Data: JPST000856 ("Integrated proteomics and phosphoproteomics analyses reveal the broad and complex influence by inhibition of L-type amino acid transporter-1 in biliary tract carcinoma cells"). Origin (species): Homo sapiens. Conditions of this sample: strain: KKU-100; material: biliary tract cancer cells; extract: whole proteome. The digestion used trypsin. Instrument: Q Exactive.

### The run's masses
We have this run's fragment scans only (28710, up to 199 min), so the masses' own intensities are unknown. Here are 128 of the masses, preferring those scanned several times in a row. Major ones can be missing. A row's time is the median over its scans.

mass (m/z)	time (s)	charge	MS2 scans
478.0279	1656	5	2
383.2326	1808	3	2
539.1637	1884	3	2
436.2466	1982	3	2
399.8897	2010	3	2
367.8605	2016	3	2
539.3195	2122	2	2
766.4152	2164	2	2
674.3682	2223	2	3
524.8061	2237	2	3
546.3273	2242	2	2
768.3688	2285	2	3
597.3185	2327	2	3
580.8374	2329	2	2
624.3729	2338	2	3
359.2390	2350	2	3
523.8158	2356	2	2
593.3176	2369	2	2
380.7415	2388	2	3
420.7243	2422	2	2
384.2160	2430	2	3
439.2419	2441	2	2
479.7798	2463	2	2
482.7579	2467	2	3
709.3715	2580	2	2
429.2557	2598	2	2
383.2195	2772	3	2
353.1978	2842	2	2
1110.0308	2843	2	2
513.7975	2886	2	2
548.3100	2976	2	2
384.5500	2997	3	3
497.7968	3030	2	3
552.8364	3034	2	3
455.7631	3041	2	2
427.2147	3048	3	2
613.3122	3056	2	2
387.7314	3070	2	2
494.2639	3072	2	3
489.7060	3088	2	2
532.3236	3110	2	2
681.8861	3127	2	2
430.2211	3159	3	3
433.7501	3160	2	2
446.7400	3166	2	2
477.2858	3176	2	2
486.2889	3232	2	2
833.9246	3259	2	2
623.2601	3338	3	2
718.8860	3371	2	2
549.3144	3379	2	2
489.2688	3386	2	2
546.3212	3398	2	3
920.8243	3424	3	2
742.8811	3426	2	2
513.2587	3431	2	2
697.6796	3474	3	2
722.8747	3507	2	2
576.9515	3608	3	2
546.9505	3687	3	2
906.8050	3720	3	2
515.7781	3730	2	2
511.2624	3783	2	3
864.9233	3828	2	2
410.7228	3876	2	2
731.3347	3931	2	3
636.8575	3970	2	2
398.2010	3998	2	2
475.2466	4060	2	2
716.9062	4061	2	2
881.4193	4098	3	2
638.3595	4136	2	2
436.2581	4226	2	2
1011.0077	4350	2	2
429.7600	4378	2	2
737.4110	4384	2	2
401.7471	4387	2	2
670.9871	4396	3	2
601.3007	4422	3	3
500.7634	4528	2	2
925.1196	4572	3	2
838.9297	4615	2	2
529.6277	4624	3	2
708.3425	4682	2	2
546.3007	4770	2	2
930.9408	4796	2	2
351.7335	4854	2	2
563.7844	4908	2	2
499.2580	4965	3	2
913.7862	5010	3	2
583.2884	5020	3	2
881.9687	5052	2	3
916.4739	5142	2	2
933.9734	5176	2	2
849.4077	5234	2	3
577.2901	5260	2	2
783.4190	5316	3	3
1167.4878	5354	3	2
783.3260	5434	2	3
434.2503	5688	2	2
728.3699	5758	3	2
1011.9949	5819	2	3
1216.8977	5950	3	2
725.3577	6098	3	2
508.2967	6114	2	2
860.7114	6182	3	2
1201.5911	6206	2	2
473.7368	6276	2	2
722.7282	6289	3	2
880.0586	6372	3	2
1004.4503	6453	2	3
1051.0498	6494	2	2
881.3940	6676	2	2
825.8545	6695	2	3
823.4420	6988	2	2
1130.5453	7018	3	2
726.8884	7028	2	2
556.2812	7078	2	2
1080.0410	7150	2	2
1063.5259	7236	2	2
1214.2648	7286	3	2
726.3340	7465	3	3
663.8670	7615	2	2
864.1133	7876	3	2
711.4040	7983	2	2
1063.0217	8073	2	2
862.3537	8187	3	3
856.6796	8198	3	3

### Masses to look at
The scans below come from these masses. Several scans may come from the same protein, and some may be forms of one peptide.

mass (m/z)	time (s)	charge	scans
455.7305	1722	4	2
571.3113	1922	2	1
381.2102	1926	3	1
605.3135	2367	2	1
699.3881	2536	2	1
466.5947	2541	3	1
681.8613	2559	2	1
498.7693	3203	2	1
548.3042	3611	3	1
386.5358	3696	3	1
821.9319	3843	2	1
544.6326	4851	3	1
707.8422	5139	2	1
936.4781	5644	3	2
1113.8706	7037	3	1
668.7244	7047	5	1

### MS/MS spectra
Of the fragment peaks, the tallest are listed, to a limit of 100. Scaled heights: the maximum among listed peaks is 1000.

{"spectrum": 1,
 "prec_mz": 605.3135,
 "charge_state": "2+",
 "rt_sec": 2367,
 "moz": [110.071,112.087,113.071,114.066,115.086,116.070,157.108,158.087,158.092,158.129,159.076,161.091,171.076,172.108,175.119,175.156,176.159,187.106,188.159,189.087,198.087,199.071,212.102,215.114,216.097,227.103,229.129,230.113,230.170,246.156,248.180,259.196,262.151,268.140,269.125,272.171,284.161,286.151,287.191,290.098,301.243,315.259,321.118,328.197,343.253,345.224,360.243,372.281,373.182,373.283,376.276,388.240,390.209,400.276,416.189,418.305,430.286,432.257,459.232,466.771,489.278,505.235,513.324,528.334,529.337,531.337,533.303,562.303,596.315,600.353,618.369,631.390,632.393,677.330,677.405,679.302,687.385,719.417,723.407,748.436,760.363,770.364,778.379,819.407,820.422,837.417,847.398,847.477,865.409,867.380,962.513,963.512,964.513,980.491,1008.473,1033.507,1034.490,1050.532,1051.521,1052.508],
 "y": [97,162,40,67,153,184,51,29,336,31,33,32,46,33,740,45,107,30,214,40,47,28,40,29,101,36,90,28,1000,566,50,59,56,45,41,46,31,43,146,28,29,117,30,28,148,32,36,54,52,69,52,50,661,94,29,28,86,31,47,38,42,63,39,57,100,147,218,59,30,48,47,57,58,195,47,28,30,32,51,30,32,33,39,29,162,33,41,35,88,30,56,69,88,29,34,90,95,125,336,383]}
Peptide matches:
* [+229.1629]-GTSSDTSLGR, 0.75
Fragment ions: y1 175.12, y3 345.22, y4 432.26, y5 533.30, b1 287.19, b2 388.24, b4 562.30, b5 677.33, b6 778.38, b7 865.41, y1-18 157.11, y1-17 158.09, y2-17 215.11, y3-17 328.20, b6-18 760.36, b7-18 847.40, a1 259.20, a2 360.24, a7 837.42, p-18^2 596.32, internal SSD 290.10, imm(R-17) 112.09, tag ion 230.17

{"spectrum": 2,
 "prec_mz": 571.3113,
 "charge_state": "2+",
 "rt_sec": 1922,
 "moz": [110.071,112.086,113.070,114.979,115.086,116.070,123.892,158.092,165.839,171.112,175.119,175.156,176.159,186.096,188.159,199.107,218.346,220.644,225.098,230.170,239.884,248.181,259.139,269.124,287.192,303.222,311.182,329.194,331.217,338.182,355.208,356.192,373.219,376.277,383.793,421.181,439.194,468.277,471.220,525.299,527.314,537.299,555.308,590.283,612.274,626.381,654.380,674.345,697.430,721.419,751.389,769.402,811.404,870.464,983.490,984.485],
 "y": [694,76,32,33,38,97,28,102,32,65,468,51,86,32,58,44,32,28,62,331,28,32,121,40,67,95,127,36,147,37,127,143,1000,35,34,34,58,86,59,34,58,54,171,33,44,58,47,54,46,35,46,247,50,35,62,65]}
Peptide matches:
* [+229.1629]-THSVDPTR, 0.99
Fragment ions: y1 175.12, y3 373.22, y6 674.35, y7 811.40, b1 331.22, b2 468.28, b3 555.31, b4 654.38, b5 769.40, y1-17 158.09, y2-17 259.14, y3-18 355.21, y3-17 356.19, y4-17 471.22, b3-18 537.30, b5-18 751.39, a1 303.22, a3 527.31, a4 626.38, internal PT-28 171.11, internal PT 199.11, internal HS 225.10, internal HSVD 439.19, imm(H) 110.07, imm(R-17) 112.09, tag ion 230.17

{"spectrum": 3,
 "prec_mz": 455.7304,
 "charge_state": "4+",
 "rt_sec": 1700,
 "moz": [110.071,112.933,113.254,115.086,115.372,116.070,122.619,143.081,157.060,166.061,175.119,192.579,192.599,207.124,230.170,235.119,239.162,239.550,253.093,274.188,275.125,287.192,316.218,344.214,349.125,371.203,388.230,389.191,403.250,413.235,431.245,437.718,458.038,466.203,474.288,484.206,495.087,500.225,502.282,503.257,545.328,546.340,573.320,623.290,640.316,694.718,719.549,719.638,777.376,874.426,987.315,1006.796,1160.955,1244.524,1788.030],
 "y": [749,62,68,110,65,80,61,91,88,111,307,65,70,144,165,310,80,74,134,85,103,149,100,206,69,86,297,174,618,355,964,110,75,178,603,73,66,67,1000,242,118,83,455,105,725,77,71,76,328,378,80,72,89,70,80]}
Peptide matches:
* [+229.1629]-GGSAAATSNPHHDNVR, 0.99
Fragment ions: y1 175.12, y2 274.19, y3 388.23, y4 503.26, y5 640.32, y6 777.38, y6^2 389.19, y7 874.43, y7^2 437.72, b1 287.19, b2 344.21, b3 431.25, b4 502.28, b5 573.32, y3-17 371.20, y5-17 623.29, b3-18 413.24, a2 316.22, a3 403.25, a4 474.29, a5 545.33, internal AA-28 115.09, internal AA 143.08, internal PH-28 207.12, internal PH 235.12, internal HD 253.09, internal HH 275.13, internal HDNV 466.20, imm(H) 110.07, tag ion 230.17

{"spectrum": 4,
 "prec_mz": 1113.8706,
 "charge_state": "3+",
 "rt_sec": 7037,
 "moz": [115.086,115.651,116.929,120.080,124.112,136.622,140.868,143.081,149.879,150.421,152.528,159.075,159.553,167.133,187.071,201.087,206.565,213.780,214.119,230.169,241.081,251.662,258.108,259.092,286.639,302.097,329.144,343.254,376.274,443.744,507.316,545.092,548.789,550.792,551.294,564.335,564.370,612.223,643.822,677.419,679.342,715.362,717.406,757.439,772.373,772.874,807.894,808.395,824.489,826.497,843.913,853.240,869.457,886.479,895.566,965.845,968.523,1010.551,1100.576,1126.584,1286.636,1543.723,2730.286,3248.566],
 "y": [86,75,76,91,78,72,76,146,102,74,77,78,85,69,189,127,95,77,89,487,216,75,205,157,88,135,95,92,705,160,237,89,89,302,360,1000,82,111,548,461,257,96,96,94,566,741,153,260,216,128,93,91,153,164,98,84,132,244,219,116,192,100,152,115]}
Peptide matches:
* [+229.1629]-LREEEVDADAADAAAAEEEDGEFLGMK[+229.1629], 0.99
Fragment ions: y1 376.27, y2 507.32, y3 564.34, y4 677.42, y5 824.49, y7 1010.55, b1 343.25, b4 757.44, b5 886.48, b5^2 443.74, b7 1100.58, b7^2 550.79, b9 1286.64, b9^2 643.82, b10^2 679.34, b12^2 772.37, b13^2 807.89, b5-17 869.46, b6-17 968.52, internal AA-28 115.09, internal AA 143.08, internal DA-28 159.08, internal DA 187.07, internal AE 201.09, internal AAA 214.12, internal EE-18 241.08, internal ADA 258.11, internal EE 259.09, internal DAD 302.10, internal ADAA 329.14, imm(F) 120.08, tag ion 230.17, b7^2 iso1 551.29, b12^2 iso1 772.87, b13^2 iso1 808.40

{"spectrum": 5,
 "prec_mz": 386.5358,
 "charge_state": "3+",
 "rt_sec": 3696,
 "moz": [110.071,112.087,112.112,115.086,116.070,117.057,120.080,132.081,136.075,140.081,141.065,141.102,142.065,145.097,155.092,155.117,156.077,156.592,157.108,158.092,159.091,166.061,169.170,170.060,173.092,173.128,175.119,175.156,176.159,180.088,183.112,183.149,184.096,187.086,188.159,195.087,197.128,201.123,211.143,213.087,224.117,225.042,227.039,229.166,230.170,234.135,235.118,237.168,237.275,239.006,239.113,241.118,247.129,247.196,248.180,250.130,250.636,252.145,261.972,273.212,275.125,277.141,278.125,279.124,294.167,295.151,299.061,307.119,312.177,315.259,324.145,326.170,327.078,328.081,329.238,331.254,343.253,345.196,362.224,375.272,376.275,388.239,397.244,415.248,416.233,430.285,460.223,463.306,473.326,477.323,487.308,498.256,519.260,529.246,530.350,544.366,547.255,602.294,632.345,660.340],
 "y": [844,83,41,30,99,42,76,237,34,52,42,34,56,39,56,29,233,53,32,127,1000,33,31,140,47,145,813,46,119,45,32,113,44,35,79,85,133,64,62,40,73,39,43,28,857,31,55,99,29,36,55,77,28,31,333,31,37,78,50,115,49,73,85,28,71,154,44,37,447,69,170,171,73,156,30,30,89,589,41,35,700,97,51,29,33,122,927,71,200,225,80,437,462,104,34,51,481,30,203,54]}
Peptide matches:
* [+229.1629]-N[+0.9840]DSLWHR, 0.98
Fragment ions: y1 175.12, y2 312.18, y2^2 156.59, y3 498.26, b1 345.20, b2 460.22, b3 547.26, b4 660.34, y1-18 157.11, y1-17 158.09, y2-18 294.17, y2-17 295.15, y3-17^2 241.12, b3-18 529.25, a3 519.26, a4 632.35, internal SL-28 173.13, internal SL-18 183.11, internal SL 201.12, internal WH 324.15, imm(H) 110.07, imm(R-17) 112.09, imm(W) 159.09, tag ion 230.17

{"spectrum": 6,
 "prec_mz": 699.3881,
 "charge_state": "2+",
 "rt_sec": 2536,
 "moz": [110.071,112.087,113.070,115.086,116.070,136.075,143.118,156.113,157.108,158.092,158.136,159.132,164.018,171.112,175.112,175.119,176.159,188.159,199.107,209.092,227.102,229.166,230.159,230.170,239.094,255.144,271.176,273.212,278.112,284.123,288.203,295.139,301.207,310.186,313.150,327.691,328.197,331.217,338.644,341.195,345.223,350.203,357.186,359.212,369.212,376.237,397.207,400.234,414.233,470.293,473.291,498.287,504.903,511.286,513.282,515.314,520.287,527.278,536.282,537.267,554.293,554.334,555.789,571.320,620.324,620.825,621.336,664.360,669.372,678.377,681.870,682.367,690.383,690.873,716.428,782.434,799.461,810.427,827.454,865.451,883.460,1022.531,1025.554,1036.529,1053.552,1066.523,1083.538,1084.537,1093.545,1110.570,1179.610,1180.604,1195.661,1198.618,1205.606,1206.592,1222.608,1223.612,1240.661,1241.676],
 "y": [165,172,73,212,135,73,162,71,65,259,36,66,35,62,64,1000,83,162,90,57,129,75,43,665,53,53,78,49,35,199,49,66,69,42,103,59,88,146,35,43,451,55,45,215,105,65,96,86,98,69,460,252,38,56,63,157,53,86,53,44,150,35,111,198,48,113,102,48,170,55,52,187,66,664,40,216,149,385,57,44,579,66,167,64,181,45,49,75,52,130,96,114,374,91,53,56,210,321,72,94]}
Peptide matches:
* [+229.1629]-ERPSQPEGLR, 0.99
Fragment ions: y1 175.12, y2 288.20, y3 345.22, y5 571.32, y8 883.46, y9^2 520.29, b1 359.21, b2 515.31, b5 827.45, b5^2 414.23, b7 1053.55, b7^2 527.28, b8 1110.57, b8^2 555.79, y1-18 157.11, y1-17 158.09, y2-17 271.18, y3-17 328.20, y5-17 554.29, y8-18 865.45, y9-17 1022.53, b2-17 498.29, b4-17 682.37, b5-17 810.43, b7-17 1036.53, b8-17 1093.55, a1 331.22, a5 799.46, a7 1025.55, p-18^2 690.38, p-17^2 690.87, internal GL-28 143.12, internal GL 171.11, internal PE-28 199.11, internal PE-18 209.09, internal PE 227.10, internal PEG 284.12, internal PSQ-18 295.14, internal PSQ 313.15, internal RPS 341.20, internal PEGL 397.21, imm(R-17) 112.09, tag ion 230.17

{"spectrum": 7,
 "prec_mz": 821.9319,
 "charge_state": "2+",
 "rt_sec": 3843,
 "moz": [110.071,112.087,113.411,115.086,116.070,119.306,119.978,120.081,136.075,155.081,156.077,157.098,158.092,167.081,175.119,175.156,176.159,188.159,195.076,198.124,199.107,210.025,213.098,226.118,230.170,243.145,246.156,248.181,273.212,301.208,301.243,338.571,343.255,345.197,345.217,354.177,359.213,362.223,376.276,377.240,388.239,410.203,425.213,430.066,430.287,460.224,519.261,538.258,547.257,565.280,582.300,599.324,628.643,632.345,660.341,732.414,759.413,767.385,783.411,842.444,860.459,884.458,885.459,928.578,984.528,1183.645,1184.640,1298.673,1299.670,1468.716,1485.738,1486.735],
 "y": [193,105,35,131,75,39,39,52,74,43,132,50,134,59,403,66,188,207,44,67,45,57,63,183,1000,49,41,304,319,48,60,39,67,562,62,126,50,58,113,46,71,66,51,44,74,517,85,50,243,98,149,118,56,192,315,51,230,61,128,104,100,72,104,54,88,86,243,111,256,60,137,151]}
Peptide matches:
* [+229.1629]-N[+0.9840]DSLVTPSPQQAR, 0.99
Fragment ions: y1 175.12, y2 246.16, y5 599.32, y7 783.41, y8 884.46, y11 1183.65, y12 1298.67, b1 345.20, b2 460.22, b3 547.26, b4 660.34, b5 759.41, b6 860.46, y1-17 158.09, y5-17 582.30, b6-18 842.44, a3 519.26, a4 632.35, internal PQQ 354.18, internal PSPQ 410.20, internal PQQA 425.21, internal PSPQQ 538.26, imm(R-17) 112.09, tag ion 230.17

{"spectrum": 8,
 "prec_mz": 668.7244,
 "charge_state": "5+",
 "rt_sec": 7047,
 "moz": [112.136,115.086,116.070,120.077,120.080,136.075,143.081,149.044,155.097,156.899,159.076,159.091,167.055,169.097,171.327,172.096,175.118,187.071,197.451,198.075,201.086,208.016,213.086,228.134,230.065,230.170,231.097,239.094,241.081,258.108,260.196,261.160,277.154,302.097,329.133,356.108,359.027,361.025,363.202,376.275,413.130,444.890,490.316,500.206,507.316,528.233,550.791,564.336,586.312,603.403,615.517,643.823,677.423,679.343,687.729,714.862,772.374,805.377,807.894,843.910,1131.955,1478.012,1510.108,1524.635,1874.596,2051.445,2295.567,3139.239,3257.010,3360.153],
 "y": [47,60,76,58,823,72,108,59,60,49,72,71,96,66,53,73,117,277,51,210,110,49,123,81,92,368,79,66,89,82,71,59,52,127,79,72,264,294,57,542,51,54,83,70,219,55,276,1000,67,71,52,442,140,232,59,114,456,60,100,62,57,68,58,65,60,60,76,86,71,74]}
The same neutral mass as scan 4, at another charge and at about the same time. Shared peaks include scan 4's b9^2, b10^2, b12^2, b13^2, y1, y2, y3 and y4.
Peptide matches:
* [+229.1629]-LREEEVDADAADAAAAEEEDGEFLGMK[+229.1629], 0.90
Fragment ions: y1 376.28, y2 507.32, y3 564.34, y4 677.42, b7^2 550.79, b8^2 586.31, b9^2 643.82, b10^2 679.34, b11^2 714.86, b12^2 772.37, b13^2 807.89, internal AA-28 115.09, internal AA 143.08, internal DA-28 159.08, internal DA 187.07, internal AE 201.09, internal ADA 258.11, internal FL 261.16, internal DAD 302.10, imm(F) 120.08, tag ion 230.17

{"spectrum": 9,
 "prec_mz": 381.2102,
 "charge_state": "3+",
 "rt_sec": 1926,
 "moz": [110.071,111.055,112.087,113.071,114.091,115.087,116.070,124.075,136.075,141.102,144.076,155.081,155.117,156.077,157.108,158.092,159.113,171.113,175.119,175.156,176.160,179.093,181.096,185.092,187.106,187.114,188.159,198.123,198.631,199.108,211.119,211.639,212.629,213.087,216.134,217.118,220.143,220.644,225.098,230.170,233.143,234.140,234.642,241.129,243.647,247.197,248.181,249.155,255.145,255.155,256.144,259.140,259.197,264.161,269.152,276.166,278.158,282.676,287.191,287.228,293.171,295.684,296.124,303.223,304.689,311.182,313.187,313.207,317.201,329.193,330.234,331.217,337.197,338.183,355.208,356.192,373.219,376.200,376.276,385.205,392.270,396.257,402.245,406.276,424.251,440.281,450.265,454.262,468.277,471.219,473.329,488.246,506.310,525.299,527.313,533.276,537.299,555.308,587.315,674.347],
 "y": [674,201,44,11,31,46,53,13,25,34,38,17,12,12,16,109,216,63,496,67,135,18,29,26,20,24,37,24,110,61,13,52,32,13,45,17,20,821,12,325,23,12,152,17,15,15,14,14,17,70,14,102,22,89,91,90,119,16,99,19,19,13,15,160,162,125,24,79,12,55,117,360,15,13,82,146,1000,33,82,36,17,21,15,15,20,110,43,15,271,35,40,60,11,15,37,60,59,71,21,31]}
The same neutral mass as scan 2, in a different charge state and at about the same time. Recurring here: that scan's b1, b2, b3, y1, y3 and y6.
Peptide matches:
* [+229.1629]-THSVDPTR, 0.99
Fragment ions: y1 175.12, y2 276.17, y3 373.22, y3^2 187.11, y4 488.25, y5 587.32, y6 674.35, b1 331.22, b2 468.28, b2^2 234.64, b3 555.31, b3^2 278.16, b5^2 385.21, y1-18 157.11, y1-17 158.09, y2-17 259.14, y3-18 355.21, y3-17 356.19, y4-17 471.22, b2-18 450.27, b3-18 537.30, b3-18^2 269.15, b5-18^2 376.20, a1 303.22, a2 440.28, a3 527.31, internal SV-28 159.11, internal PT-28 171.11, internal PT-18 181.10, internal DP-28 185.09, internal SV 187.11, internal PT 199.11, internal DP 213.09, internal HS 225.10, imm(H) 110.07, imm(R-17) 112.09, tag ion 230.17

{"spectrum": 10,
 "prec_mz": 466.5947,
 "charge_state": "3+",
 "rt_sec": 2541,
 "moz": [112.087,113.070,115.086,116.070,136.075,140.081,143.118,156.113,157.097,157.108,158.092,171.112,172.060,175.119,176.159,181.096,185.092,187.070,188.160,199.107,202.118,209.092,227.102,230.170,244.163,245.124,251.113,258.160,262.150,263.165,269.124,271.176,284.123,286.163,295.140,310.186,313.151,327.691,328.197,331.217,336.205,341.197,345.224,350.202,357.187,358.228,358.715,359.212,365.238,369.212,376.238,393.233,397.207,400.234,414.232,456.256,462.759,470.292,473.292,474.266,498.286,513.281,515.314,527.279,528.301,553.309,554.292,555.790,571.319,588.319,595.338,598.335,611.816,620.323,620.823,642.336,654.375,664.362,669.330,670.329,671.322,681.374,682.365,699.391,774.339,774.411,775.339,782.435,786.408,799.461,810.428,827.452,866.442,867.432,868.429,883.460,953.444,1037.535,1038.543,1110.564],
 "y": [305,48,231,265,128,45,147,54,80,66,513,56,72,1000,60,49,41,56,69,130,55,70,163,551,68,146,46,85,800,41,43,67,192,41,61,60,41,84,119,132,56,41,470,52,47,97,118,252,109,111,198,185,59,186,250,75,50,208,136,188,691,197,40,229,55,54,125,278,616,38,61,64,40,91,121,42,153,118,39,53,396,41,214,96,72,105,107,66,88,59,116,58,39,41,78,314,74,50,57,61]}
Same neutral mass as scan 6, in a different charge state and at about the same time. The peaks in common include scan 6's b5^2, b7^2, b8, b8^2, y1, y3, y5 and y8.
Peptide matches:
* [+229.1629]-ERPSQPEGLR, 0.99
Fragment ions: y1 175.12, y3 345.22, y4 474.27, y5 571.32, y5^2 286.16, y7 786.41, y8 883.46, b1 359.21, b2 515.31, b2^2 258.16, b4 699.39, b4^2 350.20, b5 827.45, b5^2 414.23, b6^2 462.76, b7^2 527.28, b8 1110.56, b8^2 555.79, y1-18 157.11, y1-17 158.09, y2-17 271.18, y3-17 328.20, y4-18 456.26, y5-18 553.31, y5-17 554.29, y8-17 866.44, b2-17 498.29, b3-17 595.34, b4-17 682.37, b4-18^2 341.20, b5-17 810.43, a1 331.22, a5 799.46, internal GL-28 143.12, internal PS-28 157.10, internal GL 171.11, internal PS 185.09, internal EG 187.07, internal PE-28 199.11, internal PE-18 209.09, internal PE 227.10, internal PEG 284.12, internal PSQ-18 295.14, internal PSQ 313.15, internal PEGL 397.21, imm(R-17) 112.09, tag ion 230.17

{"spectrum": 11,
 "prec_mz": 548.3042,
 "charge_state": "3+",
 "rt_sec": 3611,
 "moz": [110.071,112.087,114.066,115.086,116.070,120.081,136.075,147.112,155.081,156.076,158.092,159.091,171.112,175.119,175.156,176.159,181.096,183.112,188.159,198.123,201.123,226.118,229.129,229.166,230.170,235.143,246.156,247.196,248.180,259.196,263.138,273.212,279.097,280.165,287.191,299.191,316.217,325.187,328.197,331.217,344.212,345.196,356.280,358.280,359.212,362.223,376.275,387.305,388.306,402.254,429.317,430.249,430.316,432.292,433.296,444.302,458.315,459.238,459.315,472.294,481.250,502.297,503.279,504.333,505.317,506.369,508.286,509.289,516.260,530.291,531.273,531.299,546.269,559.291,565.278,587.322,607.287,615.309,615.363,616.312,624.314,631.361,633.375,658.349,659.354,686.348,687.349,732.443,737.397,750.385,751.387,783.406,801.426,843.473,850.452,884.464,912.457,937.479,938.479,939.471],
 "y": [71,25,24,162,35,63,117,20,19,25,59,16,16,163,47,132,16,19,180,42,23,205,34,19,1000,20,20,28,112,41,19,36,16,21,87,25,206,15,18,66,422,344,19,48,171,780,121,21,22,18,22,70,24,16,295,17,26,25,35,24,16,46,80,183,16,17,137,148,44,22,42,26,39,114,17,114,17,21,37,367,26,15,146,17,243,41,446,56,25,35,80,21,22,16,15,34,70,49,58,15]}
Peptide matches:
* [+229.1629]-NDSLVTPSPQQAR at M+1, 0.45
Fragment ions: y1 175.12, y2 246.16, y7 783.41, y8 884.46, b1 344.21, b2 459.24, b3 546.27, b4 659.35, y1-17 158.09, y2-17 229.13, a1 316.22, a4 631.36, imm(R-17) 112.09, tag ion 230.17

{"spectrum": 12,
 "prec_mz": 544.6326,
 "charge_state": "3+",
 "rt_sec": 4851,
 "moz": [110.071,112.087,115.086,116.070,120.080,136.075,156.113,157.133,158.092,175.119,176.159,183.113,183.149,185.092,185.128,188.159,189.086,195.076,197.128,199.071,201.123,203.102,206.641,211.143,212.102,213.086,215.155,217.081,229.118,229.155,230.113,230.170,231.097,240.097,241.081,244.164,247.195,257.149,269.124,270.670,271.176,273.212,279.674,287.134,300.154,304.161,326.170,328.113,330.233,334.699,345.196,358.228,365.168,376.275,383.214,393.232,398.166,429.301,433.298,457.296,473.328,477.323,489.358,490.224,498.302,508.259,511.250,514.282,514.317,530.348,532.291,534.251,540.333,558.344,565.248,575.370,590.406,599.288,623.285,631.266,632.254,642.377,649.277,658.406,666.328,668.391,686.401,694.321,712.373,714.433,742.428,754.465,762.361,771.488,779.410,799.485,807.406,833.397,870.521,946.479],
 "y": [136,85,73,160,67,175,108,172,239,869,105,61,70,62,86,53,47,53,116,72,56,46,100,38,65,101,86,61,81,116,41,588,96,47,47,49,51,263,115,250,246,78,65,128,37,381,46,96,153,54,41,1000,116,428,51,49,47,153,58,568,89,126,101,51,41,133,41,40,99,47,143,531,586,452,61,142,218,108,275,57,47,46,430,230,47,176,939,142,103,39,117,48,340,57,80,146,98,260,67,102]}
Peptide matches:
* [+229.1629]-QVTQLAIDTEER, 0.99
Fragment ions: y1 175.12, y2 304.16, y4 534.25, y5 649.28, y6 762.36, y7 833.40, y8 946.48, b1 358.23, b2 457.30, b3 558.34, b4 686.40, b5 799.49, b6 870.52, y1-17 158.09, y2-17 287.13, y5-18 631.27, y5-17 632.25, b3-18 540.33, b4-18 668.39, a1 330.23, a2 429.30, a3 530.35, a4 658.41, a5 771.49, internal LA-28 157.13, internal VT-18 183.11, internal LA 185.13, internal DT-28 189.09, internal DT-18 199.07, internal VT 201.12, internal TE-28 203.10, internal TQ-18 212.10, internal TE-18 213.09, internal DT 217.08, internal ID 229.12, internal TQ 230.11, internal TE 231.10, internal AID 300.15, imm(R-17) 112.09, tag ion 230.17

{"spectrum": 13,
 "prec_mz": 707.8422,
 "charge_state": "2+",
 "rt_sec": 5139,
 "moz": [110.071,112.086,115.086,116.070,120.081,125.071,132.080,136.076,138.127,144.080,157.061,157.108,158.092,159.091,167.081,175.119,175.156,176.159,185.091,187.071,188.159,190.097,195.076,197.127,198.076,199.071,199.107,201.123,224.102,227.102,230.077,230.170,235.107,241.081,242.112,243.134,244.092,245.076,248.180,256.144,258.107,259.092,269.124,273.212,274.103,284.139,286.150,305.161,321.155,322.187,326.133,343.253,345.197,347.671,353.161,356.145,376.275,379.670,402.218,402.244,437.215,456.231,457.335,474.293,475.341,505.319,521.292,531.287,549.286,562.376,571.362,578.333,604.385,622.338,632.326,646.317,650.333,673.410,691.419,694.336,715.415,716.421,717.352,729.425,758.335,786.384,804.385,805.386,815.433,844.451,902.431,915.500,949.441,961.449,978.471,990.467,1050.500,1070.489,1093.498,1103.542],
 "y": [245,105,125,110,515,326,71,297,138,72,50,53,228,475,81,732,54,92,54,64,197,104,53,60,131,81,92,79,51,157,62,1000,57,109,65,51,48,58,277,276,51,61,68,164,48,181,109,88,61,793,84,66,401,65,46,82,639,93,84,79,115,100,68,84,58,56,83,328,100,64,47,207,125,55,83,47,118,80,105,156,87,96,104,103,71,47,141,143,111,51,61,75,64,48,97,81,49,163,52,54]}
Peptide matches:
* [+229.1629]-N[+0.9840]GFTVNDDFR, 0.99
Fragment ions: y1 175.12, y2 322.19, y3 437.22, y9 1070.49, b1 345.20, b2 402.22, b3 549.29, b4 650.33, b7 978.47, b8 1093.50, y1-18 157.11, y1-17 158.09, y2-17 305.16, b4-18 632.33, b7-17 961.45, a3 521.29, a4 622.34, imm(R-17) 112.09, imm(F) 120.08, tag ion 230.17

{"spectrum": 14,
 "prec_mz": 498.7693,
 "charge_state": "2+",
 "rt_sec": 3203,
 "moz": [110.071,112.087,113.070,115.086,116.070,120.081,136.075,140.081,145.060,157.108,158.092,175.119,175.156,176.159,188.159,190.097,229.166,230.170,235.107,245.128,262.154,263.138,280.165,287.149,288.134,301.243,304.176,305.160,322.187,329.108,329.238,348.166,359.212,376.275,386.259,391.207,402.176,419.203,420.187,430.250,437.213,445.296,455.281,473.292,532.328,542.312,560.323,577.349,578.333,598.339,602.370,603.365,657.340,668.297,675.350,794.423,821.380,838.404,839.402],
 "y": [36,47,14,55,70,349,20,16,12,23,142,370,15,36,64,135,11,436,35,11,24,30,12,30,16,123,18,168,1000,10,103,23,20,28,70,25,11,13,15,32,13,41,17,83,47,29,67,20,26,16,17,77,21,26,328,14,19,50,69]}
Peptide matches:
* [+229.1629]-VGSSN[+0.9840]FR, 0.99
Fragment ions: y1 175.12, y2 322.19, y3 437.21, y6 668.30, b1 329.24, b2 386.26, b3 473.29, b4 560.32, b5 675.35, y1-18 157.11, y1-17 158.09, y2-18 304.18, y2-17 305.16, y3-18 419.20, y3-17 420.19, b3-18 455.28, b4-18 542.31, b5-18 657.34, a1 301.24, a3 445.30, a4 532.33, internal GS 145.06, imm(R-17) 112.09, imm(F) 120.08, tag ion 230.17

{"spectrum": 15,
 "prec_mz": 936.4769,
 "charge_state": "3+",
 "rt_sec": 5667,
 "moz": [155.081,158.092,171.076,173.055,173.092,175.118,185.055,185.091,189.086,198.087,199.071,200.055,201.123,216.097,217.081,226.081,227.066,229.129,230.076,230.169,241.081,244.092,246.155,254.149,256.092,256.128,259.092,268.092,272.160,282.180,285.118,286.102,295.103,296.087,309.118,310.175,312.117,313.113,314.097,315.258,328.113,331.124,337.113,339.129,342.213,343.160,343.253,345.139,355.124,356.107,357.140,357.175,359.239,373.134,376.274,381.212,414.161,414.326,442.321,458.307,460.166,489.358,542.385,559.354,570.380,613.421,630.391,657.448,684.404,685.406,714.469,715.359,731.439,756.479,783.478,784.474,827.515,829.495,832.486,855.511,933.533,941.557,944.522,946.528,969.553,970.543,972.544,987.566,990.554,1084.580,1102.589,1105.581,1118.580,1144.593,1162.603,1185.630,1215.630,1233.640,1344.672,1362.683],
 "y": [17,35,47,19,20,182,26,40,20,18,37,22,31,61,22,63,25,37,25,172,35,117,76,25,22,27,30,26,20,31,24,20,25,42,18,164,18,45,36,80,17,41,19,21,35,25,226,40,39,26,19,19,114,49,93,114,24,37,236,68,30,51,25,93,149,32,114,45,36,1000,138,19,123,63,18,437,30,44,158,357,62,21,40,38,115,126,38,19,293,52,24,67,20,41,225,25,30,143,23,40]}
Peptide matches: not identified

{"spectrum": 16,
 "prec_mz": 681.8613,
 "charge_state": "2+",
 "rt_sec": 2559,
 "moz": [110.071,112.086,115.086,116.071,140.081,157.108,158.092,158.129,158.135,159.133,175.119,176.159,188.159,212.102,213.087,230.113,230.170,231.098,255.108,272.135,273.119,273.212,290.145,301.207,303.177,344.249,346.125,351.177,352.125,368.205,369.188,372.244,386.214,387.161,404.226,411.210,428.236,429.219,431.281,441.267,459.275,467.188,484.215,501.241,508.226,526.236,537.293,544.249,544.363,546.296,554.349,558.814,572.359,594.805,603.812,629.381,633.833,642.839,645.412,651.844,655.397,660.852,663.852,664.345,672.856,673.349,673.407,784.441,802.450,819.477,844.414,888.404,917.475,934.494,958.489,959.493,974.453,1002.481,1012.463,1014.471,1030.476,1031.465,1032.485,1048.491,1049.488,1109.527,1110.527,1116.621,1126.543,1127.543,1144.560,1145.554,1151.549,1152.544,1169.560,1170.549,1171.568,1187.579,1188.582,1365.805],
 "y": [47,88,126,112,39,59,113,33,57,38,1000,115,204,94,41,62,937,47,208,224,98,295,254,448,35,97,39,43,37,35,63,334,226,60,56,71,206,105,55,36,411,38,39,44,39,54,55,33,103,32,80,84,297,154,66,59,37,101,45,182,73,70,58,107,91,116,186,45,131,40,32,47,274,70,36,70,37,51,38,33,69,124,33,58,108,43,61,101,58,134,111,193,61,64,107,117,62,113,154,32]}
Peptide matches:
* [+229.1629]-AASLTEDRDR, 0.99
Fragment ions: y1 175.12, y2 290.15, b1 301.21, b2 372.24, b3 459.28, b4 572.36, b5 673.41, b6 802.45, b7 917.48, b8^2 537.29, b9^2 594.81, y1-18 157.11, y1-17 158.09, y2-18 272.14, y2-17 273.12, y3-18 428.24, y3-17 429.22, y4-17 544.25, y8-17 974.45, b3-18 441.27, b4-18 554.35, b5-18 655.40, b6-18 784.44, b9-17 1171.57, a1 273.21, a2 344.25, a3 431.28, a4 544.36, a5 645.41, p-18^2 672.86, p-17^2 673.35, internal TE-18 213.09, internal TE 231.10, internal TED 346.13, internal DRD 387.16, imm(R-17) 112.09, tag ion 230.17

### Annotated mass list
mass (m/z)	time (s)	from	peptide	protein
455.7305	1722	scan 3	[+229.1629]-GGSAAATSNPHHDNVR	MFF
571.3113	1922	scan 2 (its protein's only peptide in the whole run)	[+229.1629]-THSVDPTR	ZDHHC17 (rests on one peptide)
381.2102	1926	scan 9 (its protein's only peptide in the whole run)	[+229.1629]-THSVDPTR	ZDHHC17 (rests on one peptide)
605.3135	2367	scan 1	[+229.1629]-GTSSDTSLGR (uncertain)	MFF, if the peptide is right
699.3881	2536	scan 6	[+229.1629]-ERPSQPEGLR	EIF4G1
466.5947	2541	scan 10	[+229.1629]-ERPSQPEGLR	EIF4G1
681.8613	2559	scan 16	[+229.1629]-AASLTEDRDR	EIF4G1
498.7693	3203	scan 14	[+229.1629]-VGSSN[+0.9840]FR	KRT8 (or a close relative)
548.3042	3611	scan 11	[+229.1629]-NDSLVTPSPQQAR at M+1 (only a guess)	a variant or close relative of MFF, if the peptide is right
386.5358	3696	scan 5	[+229.1629]-N[+0.9840]DSLWHR	MFF
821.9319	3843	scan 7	[+229.1629]-N[+0.9840]DSLVTPSPQQAR	a variant or close relative of MFF
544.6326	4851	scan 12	[+229.1629]-QVTQLAIDTEER	EIF4G1
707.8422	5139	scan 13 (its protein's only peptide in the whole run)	[+229.1629]-N[+0.9840]GFTVNDDFR	UBXN2A (rests on one peptide)
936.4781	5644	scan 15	not assigned	-
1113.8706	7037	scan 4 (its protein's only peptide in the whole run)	[+229.1629]-LREEEVDADAADAAAAEEEDGEFLGMK[+229.1629]	YIPF3 (rests on one peptide)
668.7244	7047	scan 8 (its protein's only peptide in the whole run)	[+229.1629]-LREEEVDADAADAAAAEEEDGEFLGMK[+229.1629]	YIPF3 (rests on one peptide)

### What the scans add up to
- Scans 3, 5 and 7: 3 peptides of Mitochondrial fission factor (MFF, Q9GZY8) or of its close relatives. Scans 1 and 11 may belong here too.
- Scans 6, 10, 12 and 16: 3 peptides of Eukaryotic translation initiation factor 4 gamma 1 (EIF4G1, Q04637). These scans cover residues 782-793, 1196-1205 and 1207-1216 of its 1599 residues.